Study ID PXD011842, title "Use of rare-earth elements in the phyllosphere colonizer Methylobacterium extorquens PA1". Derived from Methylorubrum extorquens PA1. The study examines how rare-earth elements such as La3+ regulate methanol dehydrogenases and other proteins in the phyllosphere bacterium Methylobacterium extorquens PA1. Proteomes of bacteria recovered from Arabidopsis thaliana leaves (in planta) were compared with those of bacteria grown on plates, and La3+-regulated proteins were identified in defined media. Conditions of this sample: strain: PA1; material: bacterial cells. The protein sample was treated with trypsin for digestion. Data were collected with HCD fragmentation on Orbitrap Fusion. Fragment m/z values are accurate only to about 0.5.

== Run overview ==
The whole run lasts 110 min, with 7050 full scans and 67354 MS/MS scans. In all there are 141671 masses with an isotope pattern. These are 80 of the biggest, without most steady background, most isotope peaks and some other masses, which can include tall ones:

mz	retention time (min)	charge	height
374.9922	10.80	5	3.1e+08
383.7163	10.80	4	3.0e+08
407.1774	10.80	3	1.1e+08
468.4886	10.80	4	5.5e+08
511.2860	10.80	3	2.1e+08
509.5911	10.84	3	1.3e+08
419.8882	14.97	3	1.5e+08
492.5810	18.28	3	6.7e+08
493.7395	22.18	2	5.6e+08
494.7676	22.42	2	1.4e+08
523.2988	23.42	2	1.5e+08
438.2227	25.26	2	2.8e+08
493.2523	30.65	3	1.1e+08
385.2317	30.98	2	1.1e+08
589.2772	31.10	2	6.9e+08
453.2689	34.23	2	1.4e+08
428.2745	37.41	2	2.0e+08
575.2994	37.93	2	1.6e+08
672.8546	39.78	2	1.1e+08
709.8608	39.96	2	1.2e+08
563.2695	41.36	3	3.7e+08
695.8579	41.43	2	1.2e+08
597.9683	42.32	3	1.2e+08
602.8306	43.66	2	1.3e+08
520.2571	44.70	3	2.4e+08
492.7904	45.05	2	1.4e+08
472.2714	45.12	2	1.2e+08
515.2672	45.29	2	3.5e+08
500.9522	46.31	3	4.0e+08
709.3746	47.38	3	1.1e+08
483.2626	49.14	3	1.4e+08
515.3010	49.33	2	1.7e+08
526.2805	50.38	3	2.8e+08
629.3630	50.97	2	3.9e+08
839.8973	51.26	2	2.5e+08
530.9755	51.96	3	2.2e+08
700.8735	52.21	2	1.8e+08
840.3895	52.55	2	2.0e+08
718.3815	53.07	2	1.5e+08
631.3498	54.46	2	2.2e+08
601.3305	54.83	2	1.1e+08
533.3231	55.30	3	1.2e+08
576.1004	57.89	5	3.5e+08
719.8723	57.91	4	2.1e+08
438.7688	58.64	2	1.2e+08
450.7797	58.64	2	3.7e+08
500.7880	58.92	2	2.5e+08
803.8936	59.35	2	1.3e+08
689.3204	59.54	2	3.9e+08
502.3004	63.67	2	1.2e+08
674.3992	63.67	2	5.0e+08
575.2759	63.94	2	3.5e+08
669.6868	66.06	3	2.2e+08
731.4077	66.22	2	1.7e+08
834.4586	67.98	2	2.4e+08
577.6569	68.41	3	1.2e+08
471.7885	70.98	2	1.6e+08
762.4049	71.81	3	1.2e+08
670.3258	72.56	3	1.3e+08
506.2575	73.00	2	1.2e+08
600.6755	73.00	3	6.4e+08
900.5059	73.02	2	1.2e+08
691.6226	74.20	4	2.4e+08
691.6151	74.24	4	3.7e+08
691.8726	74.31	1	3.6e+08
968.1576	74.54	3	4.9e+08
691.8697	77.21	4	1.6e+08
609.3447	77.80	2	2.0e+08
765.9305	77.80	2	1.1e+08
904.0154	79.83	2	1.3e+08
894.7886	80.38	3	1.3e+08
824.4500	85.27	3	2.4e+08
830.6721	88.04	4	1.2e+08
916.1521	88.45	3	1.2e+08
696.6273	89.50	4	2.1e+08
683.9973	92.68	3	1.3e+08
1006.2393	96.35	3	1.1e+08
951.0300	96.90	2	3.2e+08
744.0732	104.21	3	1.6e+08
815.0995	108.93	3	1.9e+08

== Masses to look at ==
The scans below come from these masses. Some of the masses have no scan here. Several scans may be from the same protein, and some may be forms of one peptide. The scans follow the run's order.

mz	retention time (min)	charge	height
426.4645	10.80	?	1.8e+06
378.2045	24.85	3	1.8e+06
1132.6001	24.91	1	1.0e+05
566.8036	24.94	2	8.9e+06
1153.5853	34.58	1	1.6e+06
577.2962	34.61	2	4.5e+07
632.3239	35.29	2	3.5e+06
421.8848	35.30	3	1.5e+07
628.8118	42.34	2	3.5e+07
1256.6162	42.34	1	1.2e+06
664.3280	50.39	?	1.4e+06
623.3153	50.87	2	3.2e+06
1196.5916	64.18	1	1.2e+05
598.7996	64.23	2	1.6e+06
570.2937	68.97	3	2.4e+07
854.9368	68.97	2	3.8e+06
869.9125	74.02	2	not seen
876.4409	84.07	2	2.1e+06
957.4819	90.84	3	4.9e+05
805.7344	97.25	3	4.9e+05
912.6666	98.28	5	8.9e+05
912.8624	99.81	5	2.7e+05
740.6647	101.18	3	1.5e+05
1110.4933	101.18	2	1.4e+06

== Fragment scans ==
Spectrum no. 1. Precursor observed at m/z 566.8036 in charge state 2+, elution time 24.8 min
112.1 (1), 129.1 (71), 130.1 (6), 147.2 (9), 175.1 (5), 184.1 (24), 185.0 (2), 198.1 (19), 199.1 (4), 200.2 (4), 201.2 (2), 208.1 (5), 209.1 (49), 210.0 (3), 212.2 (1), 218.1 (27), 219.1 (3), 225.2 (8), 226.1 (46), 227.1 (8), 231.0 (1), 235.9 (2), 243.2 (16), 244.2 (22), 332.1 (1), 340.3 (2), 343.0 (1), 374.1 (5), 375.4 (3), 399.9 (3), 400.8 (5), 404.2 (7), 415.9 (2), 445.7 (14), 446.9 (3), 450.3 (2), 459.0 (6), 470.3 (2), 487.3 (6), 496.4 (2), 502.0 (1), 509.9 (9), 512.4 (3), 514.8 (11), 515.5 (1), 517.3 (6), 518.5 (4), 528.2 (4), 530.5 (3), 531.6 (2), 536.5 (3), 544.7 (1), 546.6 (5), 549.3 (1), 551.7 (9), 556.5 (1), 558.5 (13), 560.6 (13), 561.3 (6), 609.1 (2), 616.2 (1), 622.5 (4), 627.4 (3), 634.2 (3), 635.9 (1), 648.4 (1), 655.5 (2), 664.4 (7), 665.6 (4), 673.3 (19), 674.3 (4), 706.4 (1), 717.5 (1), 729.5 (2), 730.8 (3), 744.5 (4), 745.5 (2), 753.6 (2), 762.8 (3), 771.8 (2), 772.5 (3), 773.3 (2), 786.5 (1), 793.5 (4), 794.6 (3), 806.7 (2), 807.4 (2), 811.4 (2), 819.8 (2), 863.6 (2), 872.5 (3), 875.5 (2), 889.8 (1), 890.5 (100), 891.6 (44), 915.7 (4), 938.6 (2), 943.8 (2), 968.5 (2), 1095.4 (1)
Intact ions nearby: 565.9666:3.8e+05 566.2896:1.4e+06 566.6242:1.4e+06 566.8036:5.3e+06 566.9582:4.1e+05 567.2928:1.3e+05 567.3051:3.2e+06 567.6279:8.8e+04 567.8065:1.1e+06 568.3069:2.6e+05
Ion assignments:
* 147.2 = y1
* 218.1 = y2
* 404.2 = y4
* 517.3 = y5
* 664.4 = y6
* 793.5 = y7
* 890.5 = y8
* 445.7 = y8^2
* 509.9 = y9^2
* 243.2 = b2
* 129.1 = y1-H2O
* 872.5 = y8-H2O
* 225.2 = b2-H2O
* 226.1 = b2-NH3
* 772.5 = a7
* 665.6 = y6 13C
* 891.6 = y8 13C
First choice: NKPEFLADAK (0.99)
Source protein: Aldehyde dehydrogenase (aldA, A0A1S1P1Q5, Methylorubrum extorquens)

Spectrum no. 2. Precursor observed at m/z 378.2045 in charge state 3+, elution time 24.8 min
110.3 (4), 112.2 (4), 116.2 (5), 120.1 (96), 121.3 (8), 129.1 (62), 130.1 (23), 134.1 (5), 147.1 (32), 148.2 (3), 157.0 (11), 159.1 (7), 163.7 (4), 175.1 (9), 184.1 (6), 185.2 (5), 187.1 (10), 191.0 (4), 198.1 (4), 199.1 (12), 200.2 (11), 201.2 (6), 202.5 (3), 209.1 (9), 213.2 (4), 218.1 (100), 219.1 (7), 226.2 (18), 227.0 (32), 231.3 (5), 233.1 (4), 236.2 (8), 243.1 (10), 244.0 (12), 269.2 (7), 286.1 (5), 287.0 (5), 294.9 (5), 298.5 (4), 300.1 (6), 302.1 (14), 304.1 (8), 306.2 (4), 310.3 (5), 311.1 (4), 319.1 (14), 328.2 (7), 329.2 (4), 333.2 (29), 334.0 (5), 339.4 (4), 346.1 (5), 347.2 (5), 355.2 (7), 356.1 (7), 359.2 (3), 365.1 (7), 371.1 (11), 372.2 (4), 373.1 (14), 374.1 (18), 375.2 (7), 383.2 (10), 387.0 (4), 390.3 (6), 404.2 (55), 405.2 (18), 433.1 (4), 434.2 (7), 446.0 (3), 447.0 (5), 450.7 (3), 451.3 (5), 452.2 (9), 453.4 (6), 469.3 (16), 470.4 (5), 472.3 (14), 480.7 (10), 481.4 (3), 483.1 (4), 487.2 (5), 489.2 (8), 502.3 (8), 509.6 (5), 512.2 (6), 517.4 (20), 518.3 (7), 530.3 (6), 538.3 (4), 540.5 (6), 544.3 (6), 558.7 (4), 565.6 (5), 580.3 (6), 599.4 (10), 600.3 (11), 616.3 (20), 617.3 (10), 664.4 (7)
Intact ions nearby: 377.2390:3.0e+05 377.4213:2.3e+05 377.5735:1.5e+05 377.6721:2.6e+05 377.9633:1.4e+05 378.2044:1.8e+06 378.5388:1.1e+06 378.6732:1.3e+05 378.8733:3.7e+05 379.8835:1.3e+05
Same neutral mass as scan 1, at another charge and at about the same time. The peaks in common include that scan's b2, y1, y2, y4, y5 and y6.
Ion assignments:
* 147.1 = y1
* 218.1 = y2
* 333.2 = y3
* 404.2 = y4
* 517.4 = y5
* 664.4 = y6
* 243.1 = b2
* 469.3 = b4
* 616.3 = b5
* 129.1 = y1-H2O
* 226.2 = b2-NH3
* 452.2 = b4-NH3
* 120.1 = imm. F
* 405.2 = y4 13C
* 470.4 = b4 13C
* 518.3 = y5 13C
* 617.3 = b5 13C
First choice: NKPEFLADAK (0.99)
Source protein: Aldehyde dehydrogenase (aldA, A0A1S1P1Q5, Methylorubrum extorquens)

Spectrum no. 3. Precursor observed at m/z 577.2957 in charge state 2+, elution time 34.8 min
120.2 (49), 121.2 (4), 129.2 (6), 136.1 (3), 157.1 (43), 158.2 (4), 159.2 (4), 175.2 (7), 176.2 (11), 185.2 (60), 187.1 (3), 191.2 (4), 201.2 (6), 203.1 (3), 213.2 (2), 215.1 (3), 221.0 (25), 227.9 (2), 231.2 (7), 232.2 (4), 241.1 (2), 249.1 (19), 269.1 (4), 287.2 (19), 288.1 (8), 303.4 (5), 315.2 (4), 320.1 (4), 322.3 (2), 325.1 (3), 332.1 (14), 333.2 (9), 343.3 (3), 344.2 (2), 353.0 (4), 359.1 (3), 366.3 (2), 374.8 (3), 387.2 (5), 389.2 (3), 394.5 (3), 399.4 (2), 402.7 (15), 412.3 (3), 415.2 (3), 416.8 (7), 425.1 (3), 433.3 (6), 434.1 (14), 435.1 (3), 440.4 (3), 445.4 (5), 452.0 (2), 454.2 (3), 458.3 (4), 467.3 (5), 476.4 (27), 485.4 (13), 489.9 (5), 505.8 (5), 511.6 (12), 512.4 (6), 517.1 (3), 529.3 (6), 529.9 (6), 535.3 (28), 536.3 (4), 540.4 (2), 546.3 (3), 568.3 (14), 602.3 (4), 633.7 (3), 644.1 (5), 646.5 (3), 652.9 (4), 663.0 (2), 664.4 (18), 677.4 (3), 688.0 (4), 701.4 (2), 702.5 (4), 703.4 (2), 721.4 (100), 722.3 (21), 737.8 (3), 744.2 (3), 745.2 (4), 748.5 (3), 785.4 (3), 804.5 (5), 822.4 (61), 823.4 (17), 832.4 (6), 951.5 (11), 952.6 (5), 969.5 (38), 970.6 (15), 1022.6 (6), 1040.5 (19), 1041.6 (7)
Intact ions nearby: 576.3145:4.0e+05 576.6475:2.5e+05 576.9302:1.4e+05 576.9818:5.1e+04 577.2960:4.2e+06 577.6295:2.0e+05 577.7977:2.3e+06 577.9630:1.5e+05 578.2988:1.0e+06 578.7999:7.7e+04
Ion assignments:
* 175.2 = y1
* 333.2 = y3
* 434.1 = y4
* 535.3 = y5
* 664.4 = y6
* 721.4 = y7
* 822.4 = y8
* 969.5 = y9
* 485.4 = y9^2
* 1040.5 = y10
* 185.2 = b2
* 332.1 = b3
* 433.3 = b4
* 215.1 = y2-NH3
* 402.7 = y8-H2O^2
* 476.4 = y9-H2O^2
* 415.2 = b4-H2O
* 702.5 = b7-H2O
* 157.1 = a2
* 951.5 = y9-H2O or a10
* 568.3 = precursor-H2O^2
* 120.2 = imm. F
* 435.1 = y4 13C
* 536.3 = y5 13C
* 722.3 = y7 13C
* 823.4 = y8 13C
* 970.6 = y9 13C
* 1041.6 = y10 13C
First choice: IAFTGETTTGR (0.99)
Source protein: Aldehyde dehydrogenase (aldA, A0A1S1P1Q5, Methylorubrum extorquens)

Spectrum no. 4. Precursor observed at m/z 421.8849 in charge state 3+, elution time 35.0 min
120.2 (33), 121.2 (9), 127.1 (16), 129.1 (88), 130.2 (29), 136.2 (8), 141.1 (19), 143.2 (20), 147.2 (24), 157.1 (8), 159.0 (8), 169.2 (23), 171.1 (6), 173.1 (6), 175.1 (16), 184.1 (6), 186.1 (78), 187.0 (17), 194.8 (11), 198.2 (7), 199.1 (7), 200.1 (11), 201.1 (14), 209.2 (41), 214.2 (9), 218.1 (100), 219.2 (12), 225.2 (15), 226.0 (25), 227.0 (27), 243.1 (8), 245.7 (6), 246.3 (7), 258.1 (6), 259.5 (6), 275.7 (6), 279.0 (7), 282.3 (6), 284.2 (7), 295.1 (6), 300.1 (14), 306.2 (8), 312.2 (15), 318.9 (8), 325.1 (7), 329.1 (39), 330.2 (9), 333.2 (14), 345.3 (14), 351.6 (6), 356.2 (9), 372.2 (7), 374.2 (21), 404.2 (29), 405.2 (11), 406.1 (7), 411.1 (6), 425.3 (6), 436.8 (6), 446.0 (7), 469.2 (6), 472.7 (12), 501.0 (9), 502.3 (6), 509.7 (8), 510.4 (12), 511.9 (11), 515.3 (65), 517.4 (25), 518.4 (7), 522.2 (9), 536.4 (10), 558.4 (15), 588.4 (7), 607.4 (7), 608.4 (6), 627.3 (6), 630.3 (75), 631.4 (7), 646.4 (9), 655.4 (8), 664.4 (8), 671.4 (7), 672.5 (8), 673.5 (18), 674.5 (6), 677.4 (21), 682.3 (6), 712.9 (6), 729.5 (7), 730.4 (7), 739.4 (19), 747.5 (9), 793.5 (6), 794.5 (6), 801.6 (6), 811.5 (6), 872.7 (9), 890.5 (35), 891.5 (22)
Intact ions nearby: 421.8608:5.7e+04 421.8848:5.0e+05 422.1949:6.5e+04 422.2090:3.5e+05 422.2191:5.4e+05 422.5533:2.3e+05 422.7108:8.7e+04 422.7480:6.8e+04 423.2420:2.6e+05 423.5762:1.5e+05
Compared with scan 1, this peptide measures about 131.04 Da heavier. Shared peaks include scan 1's y1, y2, y4, y5, y6, y7, y8 and y9^2.
Ion assignments:
* 147.2 = y1
* 218.1 = y2
* 333.2 = y3
* 404.2 = y4
* 517.4 = y5
* 664.4 = y6
* 793.5 = y7
* 890.5 = y8
* 509.7 = y9^2
* 747.5 = b6
* 129.1 = y1-H2O
* 200.1 = y2-H2O
* 356.2 = b3-H2O
* 374.2 = b3 or b6^2
* 120.2 = imm. F
* 518.4 = y5 13C
* 891.5 = y8 13C
First choice: MNKPEFLADAK (0.99)
Source protein: Aldehyde dehydrogenase (aldA, A0A1S1P1Q5, Methylorubrum extorquens)

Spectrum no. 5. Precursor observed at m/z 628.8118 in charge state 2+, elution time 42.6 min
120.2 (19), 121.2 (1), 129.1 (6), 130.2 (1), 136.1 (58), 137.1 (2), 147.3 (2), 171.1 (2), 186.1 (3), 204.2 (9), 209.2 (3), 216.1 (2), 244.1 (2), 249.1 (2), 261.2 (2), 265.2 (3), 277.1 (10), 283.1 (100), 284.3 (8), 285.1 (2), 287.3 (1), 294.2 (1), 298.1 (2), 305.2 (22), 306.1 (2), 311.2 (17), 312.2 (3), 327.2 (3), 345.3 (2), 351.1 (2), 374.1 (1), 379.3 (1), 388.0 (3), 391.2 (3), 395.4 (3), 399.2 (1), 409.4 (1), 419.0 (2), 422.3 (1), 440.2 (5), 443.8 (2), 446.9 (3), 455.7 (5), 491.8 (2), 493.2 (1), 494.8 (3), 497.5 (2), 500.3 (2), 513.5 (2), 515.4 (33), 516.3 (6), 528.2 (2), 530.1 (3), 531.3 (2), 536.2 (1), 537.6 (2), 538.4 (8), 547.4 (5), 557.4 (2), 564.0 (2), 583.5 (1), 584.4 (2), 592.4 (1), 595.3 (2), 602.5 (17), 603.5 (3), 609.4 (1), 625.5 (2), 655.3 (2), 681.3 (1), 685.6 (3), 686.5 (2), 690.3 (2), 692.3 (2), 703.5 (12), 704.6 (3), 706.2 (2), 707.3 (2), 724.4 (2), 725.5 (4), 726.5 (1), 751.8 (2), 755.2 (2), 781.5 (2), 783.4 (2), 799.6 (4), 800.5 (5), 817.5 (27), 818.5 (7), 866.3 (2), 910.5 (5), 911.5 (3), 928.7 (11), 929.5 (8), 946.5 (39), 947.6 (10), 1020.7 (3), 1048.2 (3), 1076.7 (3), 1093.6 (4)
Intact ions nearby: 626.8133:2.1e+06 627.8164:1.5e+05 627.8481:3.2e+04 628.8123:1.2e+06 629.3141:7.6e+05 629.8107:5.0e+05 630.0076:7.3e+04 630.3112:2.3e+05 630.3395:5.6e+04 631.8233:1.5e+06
Ion assignments:
* 204.2 = y2
* 305.2 = y3
* 515.4 = y5
* 602.5 = y6
* 703.5 = y7
* 817.5 = y8
* 946.5 = y9
* 1093.6 = y10
* 547.4 = y10^2
* 311.2 = b2
* 440.2 = b3
* 129.1 = y1-H2O
* 186.1 = y2-H2O
* 584.4 = y6-H2O
* 800.5 = y8-NH3
* 724.4 = b6-H2O
* 283.1 = a2
* 120.2 = imm. F
* 516.3 = y5 13C
* 603.5 = y6 13C
* 704.6 = y7 13C
* 818.5 = y8 13C
* 947.6 = y9 13C
First choice: YFENTSPITGK (0.99)
Source protein: Aldehyde dehydrogenase (aldA, A0A1S1P1Q5, Methylorubrum extorquens)

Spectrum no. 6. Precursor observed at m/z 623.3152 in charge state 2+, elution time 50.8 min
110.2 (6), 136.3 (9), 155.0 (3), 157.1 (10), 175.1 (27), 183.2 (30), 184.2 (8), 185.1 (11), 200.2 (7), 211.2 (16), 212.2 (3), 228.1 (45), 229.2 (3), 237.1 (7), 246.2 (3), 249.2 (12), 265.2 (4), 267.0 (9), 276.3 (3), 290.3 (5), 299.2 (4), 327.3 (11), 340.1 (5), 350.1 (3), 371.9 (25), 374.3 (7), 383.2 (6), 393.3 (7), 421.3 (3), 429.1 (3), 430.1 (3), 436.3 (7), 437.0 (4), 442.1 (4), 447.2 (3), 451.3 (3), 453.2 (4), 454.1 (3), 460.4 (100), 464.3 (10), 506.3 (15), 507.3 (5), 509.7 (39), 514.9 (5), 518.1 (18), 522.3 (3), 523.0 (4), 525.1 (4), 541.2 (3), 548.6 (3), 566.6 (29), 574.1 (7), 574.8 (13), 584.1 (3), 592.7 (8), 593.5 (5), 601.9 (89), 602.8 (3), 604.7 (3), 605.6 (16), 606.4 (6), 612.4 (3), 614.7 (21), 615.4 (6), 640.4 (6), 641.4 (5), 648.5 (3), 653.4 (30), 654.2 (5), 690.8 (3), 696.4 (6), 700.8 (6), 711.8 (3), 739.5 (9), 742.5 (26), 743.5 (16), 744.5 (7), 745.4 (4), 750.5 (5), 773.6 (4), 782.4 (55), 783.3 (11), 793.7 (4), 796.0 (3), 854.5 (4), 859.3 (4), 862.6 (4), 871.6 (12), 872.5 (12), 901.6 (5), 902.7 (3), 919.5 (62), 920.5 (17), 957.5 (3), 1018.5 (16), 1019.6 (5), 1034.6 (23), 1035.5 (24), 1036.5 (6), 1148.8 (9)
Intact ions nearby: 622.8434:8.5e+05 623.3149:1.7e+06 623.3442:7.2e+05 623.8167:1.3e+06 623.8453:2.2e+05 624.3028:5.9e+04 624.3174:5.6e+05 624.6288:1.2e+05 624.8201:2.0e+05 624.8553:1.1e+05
Ion assignments:
* 175.1 = y1
* 290.3 = y2
* 453.2 = y3
* 653.4 = y5
* 782.4 = y6
* 919.5 = y7
* 460.4 = y7^2
* 1018.5 = y8
* 509.7 = y8^2
* 566.6 = y9^2
* 228.1 = b2
* 327.3 = b3
* 464.3 = b4
* 157.1 = y1-H2O
* 211.2 = b2-NH3
* 200.2 = a2
* 299.2 = a3
* 110.2 = imm. H
* 136.3 = imm. Y
* 783.3 = y6 13C
* 920.5 = y7 13C
* 1019.6 = y8 13C
First choice: (carb)-ALVHESIYDR (0.80)
Source protein: Aldehyde dehydrogenase (aldA, A0A1S1P1Q5, Methylorubrum extorquens), if the peptide is right

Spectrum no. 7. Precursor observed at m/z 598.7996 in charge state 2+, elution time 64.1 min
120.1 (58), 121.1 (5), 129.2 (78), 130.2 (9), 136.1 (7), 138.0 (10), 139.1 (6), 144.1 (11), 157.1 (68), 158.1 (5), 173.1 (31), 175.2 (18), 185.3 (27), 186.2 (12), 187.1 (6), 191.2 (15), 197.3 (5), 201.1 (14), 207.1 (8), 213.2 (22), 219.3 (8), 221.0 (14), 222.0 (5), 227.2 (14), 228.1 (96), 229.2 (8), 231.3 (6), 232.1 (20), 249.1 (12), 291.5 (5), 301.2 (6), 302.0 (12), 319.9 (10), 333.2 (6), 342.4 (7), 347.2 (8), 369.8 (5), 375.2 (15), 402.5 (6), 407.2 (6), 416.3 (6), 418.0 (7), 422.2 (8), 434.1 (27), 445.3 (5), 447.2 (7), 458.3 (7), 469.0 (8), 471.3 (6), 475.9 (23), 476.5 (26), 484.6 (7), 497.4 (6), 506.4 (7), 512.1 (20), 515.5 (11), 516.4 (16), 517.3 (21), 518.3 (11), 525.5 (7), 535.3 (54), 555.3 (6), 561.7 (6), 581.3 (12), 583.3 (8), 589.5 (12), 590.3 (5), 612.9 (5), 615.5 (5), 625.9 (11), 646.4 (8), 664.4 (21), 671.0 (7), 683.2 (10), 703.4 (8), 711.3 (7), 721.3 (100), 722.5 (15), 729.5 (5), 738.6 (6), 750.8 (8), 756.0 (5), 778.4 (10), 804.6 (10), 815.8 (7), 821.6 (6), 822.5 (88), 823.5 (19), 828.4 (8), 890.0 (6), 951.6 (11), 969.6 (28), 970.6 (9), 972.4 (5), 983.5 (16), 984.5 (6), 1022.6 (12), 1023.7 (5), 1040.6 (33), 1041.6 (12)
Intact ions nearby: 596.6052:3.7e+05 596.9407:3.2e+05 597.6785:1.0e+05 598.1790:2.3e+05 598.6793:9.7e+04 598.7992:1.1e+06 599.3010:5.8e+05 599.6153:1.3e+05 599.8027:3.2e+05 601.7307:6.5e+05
Relative to scan 3, the neutral mass is about 43.01 Da heavier. Recurring here: scan 3's y3, y4, y5, y6, y7, y8, y9 and y10. Moved by the same mass: that scan's b2 to 228.1, b3 to 375.2.
Ion assignments:
* 175.2 = y1
* 232.1 = y2
* 333.2 = y3
* 434.1 = y4
* 535.3 = y5
* 664.4 = y6
* 721.3 = y7
* 822.5 = y8
* 969.6 = y9
* 1040.6 = y10
* 157.1 = b1
* 228.1 = b2
* 375.2 = b3
* 1022.6 = b10
* 416.3 = y4-H2O
* 517.3 = y5-H2O
* 646.4 = y6-H2O
* 703.4 = y7-H2O
* 951.6 = y9-H2O
* 458.3 = b4-H2O
* 129.2 = a1
* 347.2 = a3
* 476.5 = b4 or y9-H2O^2
* 120.1 = imm. F
* 722.5 = y7 13C
* 823.5 = y8 13C
* 970.6 = y9 13C
* 1023.7 = b10 13C
* 1041.6 = y10 13C
First choice: (carb)-IAFTGETTTGR (0.90)
Source protein: Aldehyde dehydrogenase (aldA, A0A1S1P1Q5, Methylorubrum extorquens)

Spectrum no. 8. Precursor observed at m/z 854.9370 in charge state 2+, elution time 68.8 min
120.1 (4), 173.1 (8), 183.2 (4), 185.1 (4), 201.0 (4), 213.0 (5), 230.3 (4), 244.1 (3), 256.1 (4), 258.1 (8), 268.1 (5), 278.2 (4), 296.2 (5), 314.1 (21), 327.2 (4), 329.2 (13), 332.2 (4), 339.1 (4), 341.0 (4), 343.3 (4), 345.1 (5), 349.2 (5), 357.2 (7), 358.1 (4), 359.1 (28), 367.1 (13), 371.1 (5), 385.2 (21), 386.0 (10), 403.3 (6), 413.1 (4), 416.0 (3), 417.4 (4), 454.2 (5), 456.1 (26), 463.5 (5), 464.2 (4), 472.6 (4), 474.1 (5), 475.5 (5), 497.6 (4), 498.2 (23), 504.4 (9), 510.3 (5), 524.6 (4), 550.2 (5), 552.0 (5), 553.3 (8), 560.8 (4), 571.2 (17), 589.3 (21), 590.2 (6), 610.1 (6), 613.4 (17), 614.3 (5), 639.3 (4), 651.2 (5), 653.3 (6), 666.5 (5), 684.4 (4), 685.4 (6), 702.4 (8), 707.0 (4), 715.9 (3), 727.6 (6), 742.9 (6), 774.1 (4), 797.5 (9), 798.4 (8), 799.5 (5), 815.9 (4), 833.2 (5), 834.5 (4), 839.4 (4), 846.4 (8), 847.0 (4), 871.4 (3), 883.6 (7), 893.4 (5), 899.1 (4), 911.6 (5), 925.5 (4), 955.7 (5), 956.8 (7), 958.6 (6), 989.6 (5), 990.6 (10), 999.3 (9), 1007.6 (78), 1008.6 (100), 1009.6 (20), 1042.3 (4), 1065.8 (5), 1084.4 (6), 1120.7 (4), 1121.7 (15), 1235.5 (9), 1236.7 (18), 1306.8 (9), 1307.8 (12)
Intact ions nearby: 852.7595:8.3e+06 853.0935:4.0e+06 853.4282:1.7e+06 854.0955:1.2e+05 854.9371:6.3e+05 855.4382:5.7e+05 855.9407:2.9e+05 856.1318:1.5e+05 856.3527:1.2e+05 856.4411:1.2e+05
Ion assignments:
* 498.2 = y3
* 613.4 = y4
* 797.5 = y6
* 1007.6 = y8
* 504.4 = y8^2
* 1120.7 = y9
* 1235.5 = y10
* 1306.8 = y11
* 332.2 = b3
* 403.3 = b4
* 589.3 = b6
* 702.4 = b7
* 343.3 = y2-H2O
* 989.6 = y8-H2O
* 990.6 = y8-NH3
* 314.1 = b3-H2O
* 385.2 = b4-H2O
* 571.2 = b6-H2O
* 684.4 = b7-H2O
* 456.1 = y7^2 or b5-H2O
* 590.2 = b6 13C
* 614.3 = y4 13C
First choice: ETTAADIPLAIDHWR (0.99)
Source protein: Aldehyde dehydrogenase (aldA, A0A1S1P1Q5, Methylorubrum extorquens)

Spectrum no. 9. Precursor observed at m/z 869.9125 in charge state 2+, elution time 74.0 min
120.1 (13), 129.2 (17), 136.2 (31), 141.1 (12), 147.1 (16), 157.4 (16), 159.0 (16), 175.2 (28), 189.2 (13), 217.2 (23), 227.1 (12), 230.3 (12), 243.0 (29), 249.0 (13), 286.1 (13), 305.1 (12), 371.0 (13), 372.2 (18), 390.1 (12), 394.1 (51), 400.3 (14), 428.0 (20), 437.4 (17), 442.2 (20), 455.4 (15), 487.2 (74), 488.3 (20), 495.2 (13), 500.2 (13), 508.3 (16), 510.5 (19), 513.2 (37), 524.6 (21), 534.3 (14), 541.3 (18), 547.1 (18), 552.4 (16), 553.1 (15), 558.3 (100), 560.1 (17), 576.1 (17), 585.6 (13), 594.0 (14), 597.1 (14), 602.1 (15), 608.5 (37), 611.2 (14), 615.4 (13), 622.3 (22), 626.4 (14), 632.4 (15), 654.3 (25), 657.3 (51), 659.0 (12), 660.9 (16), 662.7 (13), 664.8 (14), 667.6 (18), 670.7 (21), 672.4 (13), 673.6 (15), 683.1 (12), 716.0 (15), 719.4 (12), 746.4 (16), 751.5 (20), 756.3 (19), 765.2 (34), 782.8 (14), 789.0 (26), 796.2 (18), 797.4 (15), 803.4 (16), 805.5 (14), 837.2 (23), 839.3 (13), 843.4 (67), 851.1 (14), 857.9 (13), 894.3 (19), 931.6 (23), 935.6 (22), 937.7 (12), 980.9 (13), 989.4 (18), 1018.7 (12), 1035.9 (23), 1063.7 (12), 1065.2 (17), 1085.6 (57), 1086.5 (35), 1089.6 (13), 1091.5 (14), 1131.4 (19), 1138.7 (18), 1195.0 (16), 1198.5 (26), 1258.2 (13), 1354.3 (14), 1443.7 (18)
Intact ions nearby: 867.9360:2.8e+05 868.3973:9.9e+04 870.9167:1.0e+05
Ion assignments:
* 175.2 = y1
* 390.1 = y4
* 487.2 = y5
* 558.3 = y6
* 657.3 = y7
* 843.4 = y8
* 1085.6 = y11
* 1198.5 = y12
* 673.6 = y13^2
* 394.1 = b3
* 654.3 = b5
* 372.2 = y4-H2O
* 513.2 = a4
* 541.3 = y6-NH3 or b4
* 120.1 = imm. F
* 159.0 = imm. W
* 488.3 = y5 13C
* 1086.5 = y11 13C
First choice: YDN(deam)FIGGQWVAPASGR (0.95)
Source protein: Aldehyde dehydrogenase (aldA, A0A1S1P1Q5, Methylorubrum extorquens)

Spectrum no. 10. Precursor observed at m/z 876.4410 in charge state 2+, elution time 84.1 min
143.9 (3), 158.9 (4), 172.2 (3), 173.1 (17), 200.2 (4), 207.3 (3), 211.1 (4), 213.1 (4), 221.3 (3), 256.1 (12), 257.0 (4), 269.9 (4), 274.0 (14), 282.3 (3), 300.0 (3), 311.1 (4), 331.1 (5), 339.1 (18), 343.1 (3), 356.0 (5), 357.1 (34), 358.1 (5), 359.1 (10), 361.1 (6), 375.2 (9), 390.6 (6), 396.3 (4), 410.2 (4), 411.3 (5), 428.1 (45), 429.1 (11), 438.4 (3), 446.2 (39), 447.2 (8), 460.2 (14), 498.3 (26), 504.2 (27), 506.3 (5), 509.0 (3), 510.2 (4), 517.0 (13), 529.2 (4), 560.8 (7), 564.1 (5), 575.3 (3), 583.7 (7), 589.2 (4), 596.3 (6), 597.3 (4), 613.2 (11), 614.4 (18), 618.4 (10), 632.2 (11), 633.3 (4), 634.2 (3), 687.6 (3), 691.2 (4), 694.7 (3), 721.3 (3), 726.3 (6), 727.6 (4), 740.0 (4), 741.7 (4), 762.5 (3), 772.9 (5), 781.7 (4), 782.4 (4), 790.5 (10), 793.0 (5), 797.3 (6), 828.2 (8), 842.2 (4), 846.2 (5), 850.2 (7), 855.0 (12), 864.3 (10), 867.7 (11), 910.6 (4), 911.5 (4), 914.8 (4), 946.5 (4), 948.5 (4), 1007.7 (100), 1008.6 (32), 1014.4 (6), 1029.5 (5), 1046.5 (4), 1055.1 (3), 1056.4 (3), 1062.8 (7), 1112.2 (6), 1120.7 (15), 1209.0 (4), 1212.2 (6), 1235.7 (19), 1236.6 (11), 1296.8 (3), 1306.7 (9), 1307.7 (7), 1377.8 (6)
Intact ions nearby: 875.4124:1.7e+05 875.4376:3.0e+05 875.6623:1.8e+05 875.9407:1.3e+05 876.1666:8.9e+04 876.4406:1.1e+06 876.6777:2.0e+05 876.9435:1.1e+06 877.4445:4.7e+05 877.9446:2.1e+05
Against scan 8, the neutral mass is about 43.01 Da heavier. Recurring here: that scan's y3, y4, y6, y8, y8^2, y9, y10 and y11. Shifted by that mass: that scan's b3 to 375.2, b4 to 446.2, b6 to 632.2.
Ion assignments:
* 361.1 = y2
* 498.3 = y3
* 613.2 = y4
* 726.3 = y5
* 797.3 = y6
* 910.6 = y7
* 1007.7 = y8
* 504.2 = y8^2
* 1120.7 = y9
* 1235.7 = y10
* 618.4 = y10^2
* 1306.7 = y11
* 1377.8 = y12
* 790.5 = y14^2
* 173.1 = b1
* 274.0 = b2
* 375.2 = b3
* 446.2 = b4
* 517.0 = b5
* 632.2 = b6
* 596.3 = y4-NH3
* 256.1 = b2-H2O
* 357.1 = b3-H2O
* 428.1 = b4-H2O
* 614.4 = b6-H2O
* 867.7 = precursor-H2O^2
* 358.1 = b3-H2O 13C
* 429.1 = b4-H2O 13C
* 447.2 = b4 13C
* 633.3 = b6 13C
* 1008.6 = y8 13C
* 1307.7 = y11 13C
First choice: (carb)-ETTAADIPLAIDHWR (0.90)
Source protein: Aldehyde dehydrogenase (aldA, A0A1S1P1Q5, Methylorubrum extorquens)

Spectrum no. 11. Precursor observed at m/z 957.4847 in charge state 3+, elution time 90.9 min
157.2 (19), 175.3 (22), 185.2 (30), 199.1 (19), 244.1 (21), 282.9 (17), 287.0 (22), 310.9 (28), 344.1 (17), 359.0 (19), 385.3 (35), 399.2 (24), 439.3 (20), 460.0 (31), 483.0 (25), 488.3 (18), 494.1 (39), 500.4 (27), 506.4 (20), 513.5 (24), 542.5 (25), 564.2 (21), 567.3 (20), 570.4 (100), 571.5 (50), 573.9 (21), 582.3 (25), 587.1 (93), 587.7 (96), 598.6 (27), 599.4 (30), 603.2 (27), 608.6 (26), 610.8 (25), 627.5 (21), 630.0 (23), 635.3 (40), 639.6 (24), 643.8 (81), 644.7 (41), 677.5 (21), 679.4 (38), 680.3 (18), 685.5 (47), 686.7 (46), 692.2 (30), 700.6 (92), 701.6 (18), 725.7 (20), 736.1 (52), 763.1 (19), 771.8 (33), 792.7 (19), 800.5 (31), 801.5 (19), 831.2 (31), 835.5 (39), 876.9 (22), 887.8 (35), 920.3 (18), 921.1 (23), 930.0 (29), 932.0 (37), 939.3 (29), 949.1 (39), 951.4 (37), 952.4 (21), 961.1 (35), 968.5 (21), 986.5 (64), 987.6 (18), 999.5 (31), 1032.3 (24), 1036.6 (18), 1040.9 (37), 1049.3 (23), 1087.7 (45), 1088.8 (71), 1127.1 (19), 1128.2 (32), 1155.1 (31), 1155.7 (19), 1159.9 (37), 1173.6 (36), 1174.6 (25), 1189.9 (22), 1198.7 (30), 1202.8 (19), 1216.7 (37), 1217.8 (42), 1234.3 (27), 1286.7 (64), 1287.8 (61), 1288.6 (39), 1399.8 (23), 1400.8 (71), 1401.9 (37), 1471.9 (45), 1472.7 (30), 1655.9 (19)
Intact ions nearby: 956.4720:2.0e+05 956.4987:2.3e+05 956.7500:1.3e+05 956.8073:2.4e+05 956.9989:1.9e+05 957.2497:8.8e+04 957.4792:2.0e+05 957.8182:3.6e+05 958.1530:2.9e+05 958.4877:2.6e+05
Ion assignments:
* 175.3 = y1
* 385.3 = y3
* 513.5 = y4
* 570.4 = y5
* 685.5 = y6
* 800.5 = y7
* 986.5 = y8
* 494.1 = y8^2
* 1087.7 = y9
* 1216.7 = y10
* 1400.8 = y12
* 1471.9 = y13
* 185.2 = b2
* 359.0 = b6^2
* 1173.6 = b10
* 643.8 = b11^2
* 1399.8 = b12
* 700.6 = b12^2
* 736.1 = b13^2
* 792.7 = b14^2
* 1198.7 = y10-H2O
* 439.3 = b4-NH3
* 1155.7 = b10-H2O
* 157.2 = a2 or y1-H2O
* 571.5 = y5 13C
* 801.5 = y7 13C
* 987.6 = y8 13C
* 1174.6 = b10 13C
* 1401.9 = y12 13C
* 1472.7 = y13 13C
First choice: IADRMEDNLDLIALAETWDN(deam)GKPIR (0.95)
Source protein: Aldehyde dehydrogenase (aldA, A0A1S1P1Q5, Methylorubrum extorquens)

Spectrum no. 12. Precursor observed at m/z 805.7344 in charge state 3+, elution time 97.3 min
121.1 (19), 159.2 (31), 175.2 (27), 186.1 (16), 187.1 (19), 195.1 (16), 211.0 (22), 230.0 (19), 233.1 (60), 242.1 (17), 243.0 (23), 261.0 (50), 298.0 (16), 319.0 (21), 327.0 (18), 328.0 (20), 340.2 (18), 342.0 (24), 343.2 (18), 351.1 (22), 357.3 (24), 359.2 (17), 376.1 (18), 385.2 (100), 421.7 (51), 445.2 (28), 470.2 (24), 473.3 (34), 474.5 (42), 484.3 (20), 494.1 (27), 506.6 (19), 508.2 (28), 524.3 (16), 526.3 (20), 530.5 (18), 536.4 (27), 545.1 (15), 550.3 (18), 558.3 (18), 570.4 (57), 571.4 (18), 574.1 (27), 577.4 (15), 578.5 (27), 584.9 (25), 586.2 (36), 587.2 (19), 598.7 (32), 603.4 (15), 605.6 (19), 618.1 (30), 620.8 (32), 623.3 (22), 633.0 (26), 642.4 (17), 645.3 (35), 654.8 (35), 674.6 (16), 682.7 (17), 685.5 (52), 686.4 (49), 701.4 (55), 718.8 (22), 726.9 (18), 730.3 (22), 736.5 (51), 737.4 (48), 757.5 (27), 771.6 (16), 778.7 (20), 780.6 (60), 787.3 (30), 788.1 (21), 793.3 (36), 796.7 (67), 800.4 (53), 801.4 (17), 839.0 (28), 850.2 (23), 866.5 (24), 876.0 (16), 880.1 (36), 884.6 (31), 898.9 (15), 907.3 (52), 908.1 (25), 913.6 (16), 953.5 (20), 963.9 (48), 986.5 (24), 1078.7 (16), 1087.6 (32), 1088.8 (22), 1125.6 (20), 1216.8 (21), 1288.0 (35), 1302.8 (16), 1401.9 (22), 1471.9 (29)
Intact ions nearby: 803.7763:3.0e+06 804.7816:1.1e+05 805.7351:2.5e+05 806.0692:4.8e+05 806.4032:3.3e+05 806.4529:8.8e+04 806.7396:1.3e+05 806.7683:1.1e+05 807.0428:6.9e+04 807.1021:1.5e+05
Compared with scan 11, this peptide measures about 455.25 Da lighter. Shared peaks include that scan's y1, y3, y5, y6, y7, y8, y9 and y13.
Ion assignments:
* 175.2 = y1
* 385.2 = y3
* 570.4 = y5
* 685.5 = y6
* 800.4 = y7
* 986.5 = y8
* 1087.6 = y9
* 1471.9 = y13
* 736.5 = y13^2
* 793.3 = y14^2
* 907.3 = y16^2
* 963.9 = y17^2
* 261.0 = b2
* 376.1 = b3
* 603.4 = b5
* 586.2 = b5-NH3
* 233.1 = a2
* 159.2 = imm. W
* 571.4 = y5 13C
* 801.4 = y7 13C
* 1088.8 = y9 13C
First choice: MEDNLDLIALAETWDN(deam)GKPIR (0.98)
Source protein: Aldehyde dehydrogenase (aldA, A0A1S1P1Q5, Methylorubrum extorquens)

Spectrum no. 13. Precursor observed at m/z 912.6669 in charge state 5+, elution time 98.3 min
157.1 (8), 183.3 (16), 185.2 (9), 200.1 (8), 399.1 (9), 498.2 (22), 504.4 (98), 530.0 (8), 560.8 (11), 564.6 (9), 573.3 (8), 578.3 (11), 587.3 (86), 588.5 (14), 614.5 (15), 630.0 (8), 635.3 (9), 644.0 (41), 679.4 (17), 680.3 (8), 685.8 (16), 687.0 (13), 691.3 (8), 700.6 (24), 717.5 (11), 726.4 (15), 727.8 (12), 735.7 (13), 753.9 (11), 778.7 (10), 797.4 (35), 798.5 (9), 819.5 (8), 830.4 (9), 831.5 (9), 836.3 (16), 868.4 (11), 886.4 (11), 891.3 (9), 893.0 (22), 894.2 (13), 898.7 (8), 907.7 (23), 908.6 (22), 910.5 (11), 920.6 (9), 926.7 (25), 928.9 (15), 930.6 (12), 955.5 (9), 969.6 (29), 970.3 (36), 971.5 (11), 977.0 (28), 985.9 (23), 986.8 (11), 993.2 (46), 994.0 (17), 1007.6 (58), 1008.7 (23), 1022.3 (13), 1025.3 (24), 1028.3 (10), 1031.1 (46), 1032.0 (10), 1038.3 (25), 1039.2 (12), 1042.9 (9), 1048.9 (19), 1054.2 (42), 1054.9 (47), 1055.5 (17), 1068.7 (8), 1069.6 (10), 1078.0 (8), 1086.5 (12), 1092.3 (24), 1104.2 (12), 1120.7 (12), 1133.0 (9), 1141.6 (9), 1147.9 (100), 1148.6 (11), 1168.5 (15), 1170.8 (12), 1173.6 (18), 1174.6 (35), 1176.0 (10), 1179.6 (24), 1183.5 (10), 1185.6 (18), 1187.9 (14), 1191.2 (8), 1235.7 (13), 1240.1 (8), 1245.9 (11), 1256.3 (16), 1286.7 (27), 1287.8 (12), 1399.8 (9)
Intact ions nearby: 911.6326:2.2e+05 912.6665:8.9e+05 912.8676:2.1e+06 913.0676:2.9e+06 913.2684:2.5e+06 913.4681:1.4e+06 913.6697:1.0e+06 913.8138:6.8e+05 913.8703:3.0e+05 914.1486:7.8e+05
Relative to scan 8, the neutral mass is about 2850.44 Da heavier. The peaks in common include scan 8's y3, y6, y8, y8^2, y9 and y10.
Ion assignments:
* 498.2 = y3
* 726.4 = y5
* 797.4 = y6
* 910.5 = y7
* 1007.6 = y8
* 504.4 = y8^2
* 1120.7 = y9
* 1235.7 = y10
* 1038.3 = y18^2
* 1187.9 = y21^2
* 993.2 = y26^3
* 1054.2 = y28^3
* 185.2 = b2
* 587.3 = b5
* 831.5 = b7
* 530.0 = b9^2
* 1173.6 = b10
* 1286.7 = b11
* 644.0 = b11^2
* 1399.8 = b12
* 700.6 = b12^2
* 157.1 = y1-H2O or a2
* 588.5 = b5 13C
* 798.5 = y6 13C
* 1008.7 = y8 13C
* 1287.8 = b11 13C
First choice: IADRMEDNLDLIALAETWDNGKPIRETTAADIPLAIDHWR (0.99)
Source protein: Aldehyde dehydrogenase (aldA, A0A1S1P1Q5, Methylorubrum extorquens)

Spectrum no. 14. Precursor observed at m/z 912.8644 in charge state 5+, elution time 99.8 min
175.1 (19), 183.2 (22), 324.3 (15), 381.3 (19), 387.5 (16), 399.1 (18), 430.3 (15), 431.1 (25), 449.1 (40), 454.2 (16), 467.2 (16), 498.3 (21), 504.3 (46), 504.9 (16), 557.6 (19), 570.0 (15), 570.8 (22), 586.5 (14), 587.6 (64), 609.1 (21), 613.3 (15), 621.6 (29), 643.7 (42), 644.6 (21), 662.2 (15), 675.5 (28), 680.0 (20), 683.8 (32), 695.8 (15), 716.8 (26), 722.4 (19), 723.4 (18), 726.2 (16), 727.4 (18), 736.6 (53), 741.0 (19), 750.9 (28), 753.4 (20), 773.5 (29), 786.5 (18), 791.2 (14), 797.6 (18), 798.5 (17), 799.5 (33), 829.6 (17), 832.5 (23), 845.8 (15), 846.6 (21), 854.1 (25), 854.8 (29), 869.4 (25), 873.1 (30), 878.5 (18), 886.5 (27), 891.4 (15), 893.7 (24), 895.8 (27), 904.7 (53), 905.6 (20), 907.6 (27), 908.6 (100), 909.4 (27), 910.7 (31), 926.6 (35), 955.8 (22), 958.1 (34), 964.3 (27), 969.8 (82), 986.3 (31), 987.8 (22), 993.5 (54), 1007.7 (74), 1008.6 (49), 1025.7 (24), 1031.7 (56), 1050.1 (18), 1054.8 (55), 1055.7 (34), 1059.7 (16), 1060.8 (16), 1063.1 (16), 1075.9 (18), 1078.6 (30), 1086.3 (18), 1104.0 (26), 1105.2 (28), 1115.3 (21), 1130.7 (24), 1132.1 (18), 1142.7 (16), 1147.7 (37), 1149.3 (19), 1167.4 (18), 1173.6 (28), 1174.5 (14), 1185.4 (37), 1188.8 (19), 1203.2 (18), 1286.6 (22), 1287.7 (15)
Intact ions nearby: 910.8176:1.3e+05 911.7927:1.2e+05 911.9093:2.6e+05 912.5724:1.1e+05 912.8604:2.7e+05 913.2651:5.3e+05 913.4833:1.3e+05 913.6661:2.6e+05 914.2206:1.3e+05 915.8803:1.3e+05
Ion assignments:
* 175.1 = y1
* 498.3 = y3
* 613.3 = y4
* 797.6 = y6
* 910.7 = y7
* 1007.7 = y8
* 1130.7 = y20^2
* 926.6 = y24^3
* 969.8 = y25^3
* 993.5 = y26^3
* 1054.8 = y28^3
* 1173.6 = b10
* 1286.6 = b11
* 1185.4 = b32^3
* 587.6 = b5 or b10^2
* 1008.6 = y8 13C
* 1174.5 = b10 13C
* 1287.7 = b11 13C
First choice: IADRMEDNLDLIALAETWDN(deam)GKPIRETTAADIPLAIDHWR (0.40); alternatively IADRMEDN(deam)LDLIALAETWDNGKPIRETTAADIPLAIDHWR (0.05)
Source protein: Aldehyde dehydrogenase (aldA, A0A1S1P1Q5, Methylorubrum extorquens), if the peptide is right

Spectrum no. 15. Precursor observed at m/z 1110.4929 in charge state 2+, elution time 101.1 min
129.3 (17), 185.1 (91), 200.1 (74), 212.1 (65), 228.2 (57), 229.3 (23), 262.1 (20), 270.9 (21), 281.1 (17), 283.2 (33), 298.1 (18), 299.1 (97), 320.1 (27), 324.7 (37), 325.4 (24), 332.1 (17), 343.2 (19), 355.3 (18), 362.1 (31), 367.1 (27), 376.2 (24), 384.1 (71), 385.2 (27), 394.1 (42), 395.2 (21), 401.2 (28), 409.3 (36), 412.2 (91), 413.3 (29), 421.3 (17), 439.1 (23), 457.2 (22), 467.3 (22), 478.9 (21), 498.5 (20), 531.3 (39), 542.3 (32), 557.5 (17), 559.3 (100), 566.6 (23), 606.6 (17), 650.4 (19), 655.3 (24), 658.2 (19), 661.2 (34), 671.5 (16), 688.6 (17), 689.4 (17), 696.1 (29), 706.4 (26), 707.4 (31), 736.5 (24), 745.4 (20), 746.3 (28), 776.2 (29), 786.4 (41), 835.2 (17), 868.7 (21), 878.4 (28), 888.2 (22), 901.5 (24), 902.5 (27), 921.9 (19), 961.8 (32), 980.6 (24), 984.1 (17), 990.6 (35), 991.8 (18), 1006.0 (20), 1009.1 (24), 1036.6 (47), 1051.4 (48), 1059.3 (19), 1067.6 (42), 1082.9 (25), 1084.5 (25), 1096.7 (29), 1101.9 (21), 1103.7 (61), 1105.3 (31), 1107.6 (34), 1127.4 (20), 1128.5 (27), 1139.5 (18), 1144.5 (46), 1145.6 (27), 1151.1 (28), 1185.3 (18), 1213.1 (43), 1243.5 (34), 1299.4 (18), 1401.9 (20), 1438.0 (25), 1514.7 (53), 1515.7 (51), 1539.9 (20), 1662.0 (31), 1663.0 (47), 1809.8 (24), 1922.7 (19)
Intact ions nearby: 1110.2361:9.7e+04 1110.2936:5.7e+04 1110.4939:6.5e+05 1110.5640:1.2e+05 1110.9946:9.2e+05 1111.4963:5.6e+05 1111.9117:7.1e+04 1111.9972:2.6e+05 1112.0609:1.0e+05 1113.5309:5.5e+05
Ion assignments:
* 262.1 = y2
* 409.3 = y3
* 786.4 = y6
* 901.5 = y7
* 1144.5 = y9
* 1243.5 = y10
* 1514.7 = y13
* 961.8 = y16^2
* 185.1 = b2
* 299.1 = b3
* 412.2 = b4
* 559.3 = b5
* 706.4 = b6
* 878.4 = b8
* 1127.4 = y9-NH3
* 281.1 = b3-H2O
* 542.3 = b5-NH3
* 745.4 = b7-H2O
* 746.3 = b7-NH3
* 531.3 = a5
* 413.3 = b4 13C
* 1145.6 = y9 13C
* 1515.7 = y13 13C
First choice: SPNIFFGDVVNEDDDFFDK (0.99)
Source protein: Aldehyde dehydrogenase (aldA, A0A1S1P1Q5, Methylorubrum extorquens)

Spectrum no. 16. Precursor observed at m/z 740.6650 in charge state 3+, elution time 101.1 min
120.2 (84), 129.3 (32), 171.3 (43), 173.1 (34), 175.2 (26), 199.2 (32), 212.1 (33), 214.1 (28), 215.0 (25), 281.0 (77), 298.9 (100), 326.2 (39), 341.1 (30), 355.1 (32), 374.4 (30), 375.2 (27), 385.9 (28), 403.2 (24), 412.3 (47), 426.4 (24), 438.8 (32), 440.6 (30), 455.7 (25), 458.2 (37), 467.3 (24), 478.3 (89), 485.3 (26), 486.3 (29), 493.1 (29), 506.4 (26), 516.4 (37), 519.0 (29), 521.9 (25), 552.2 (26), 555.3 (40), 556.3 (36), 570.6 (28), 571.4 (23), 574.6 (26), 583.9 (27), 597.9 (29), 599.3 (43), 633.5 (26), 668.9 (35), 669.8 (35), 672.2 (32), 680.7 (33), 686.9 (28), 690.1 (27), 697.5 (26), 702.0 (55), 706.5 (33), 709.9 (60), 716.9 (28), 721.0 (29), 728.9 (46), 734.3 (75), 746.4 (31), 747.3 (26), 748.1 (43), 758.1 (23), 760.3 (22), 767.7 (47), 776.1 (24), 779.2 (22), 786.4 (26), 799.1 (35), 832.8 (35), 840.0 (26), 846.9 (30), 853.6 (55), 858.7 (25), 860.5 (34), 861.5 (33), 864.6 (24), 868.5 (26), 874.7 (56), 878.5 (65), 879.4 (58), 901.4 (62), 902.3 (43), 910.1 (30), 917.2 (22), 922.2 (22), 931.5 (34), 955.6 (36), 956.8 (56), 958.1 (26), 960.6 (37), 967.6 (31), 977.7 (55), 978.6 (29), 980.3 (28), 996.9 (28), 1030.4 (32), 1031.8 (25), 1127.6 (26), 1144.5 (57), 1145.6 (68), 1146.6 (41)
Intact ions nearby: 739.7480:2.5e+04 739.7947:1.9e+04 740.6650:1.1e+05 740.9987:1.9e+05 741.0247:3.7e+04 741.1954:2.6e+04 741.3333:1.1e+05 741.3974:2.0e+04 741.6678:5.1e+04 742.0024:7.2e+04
Same neutral mass as scan 15, in a different charge state and at about the same time. Recurring here: scan 15's b4, b8, y6, y7 and y9.
Ion assignments:
* 556.3 = y4
* 786.4 = y6
* 901.4 = y7
* 1030.4 = y8
* 1144.5 = y9
* 672.2 = y11^2
* 758.1 = y13^2
* 412.3 = b4
* 878.5 = b8
* 832.8 = b15^2
* 980.3 = b17^2
* 120.2 = imm. F
* 902.3 = y7 13C
First choice: SPNIFFGDVVNEDDDFFDK (0.99)
Source protein: Aldehyde dehydrogenase (aldA, A0A1S1P1Q5, Methylorubrum extorquens)

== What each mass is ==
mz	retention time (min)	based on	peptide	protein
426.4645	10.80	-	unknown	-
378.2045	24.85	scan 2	NKPEFLADAK	aldA
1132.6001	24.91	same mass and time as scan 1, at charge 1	NKPEFLADAK	aldA
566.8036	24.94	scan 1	NKPEFLADAK	aldA
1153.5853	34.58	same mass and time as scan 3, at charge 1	IAFTGETTTGR	aldA
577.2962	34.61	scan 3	IAFTGETTTGR	aldA
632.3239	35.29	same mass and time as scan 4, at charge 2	MNKPEFLADAK	aldA
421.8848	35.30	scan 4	MNKPEFLADAK	aldA
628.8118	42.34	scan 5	YFENTSPITGK	aldA
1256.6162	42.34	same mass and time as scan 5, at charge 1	YFENTSPITGK	aldA
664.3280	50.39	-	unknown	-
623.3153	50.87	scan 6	(carb)-ALVHESIYDR (uncertain)	aldA, if the peptide is right
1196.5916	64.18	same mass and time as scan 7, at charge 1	(carb)-IAFTGETTTGR	aldA
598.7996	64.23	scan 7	(carb)-IAFTGETTTGR	aldA
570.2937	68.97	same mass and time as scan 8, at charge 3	ETTAADIPLAIDHWR	aldA
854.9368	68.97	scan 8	ETTAADIPLAIDHWR	aldA
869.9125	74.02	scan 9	YDN(deam)FIGGQWVAPASGR	aldA
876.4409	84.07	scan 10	(carb)-ETTAADIPLAIDHWR	aldA
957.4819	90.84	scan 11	IADRMEDNLDLIALAETWDN(deam)GKPIR	aldA
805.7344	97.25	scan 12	MEDNLDLIALAETWDN(deam)GKPIR	aldA
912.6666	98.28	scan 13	IADRMEDNLDLIALAETWDNGKPIRETTAADIPLAIDHWR	aldA
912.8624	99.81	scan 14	IADRMEDNLDLIALAETWDN(deam)GKPIRETTAADIPLAIDHWR (only a guess)	aldA, if the peptide is right
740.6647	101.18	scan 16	SPNIFFGDVVNEDDDFFDK	aldA
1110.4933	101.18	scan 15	SPNIFFGDVVNEDDDFFDK	aldA

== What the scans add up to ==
- Scans 1, 2, 3, 4, 5, 7, 8, 9, 10, 11, 12, 13, 15 and 16: 10 peptides of Aldehyde dehydrogenase (aldA, A0A1S1P1Q5, Methylorubrum extorquens). These scans cover residues 1-11, 20-46, 88-127, 237-247 and 268-286 of its 507 residues. Scans 6 and 14 may belong here too.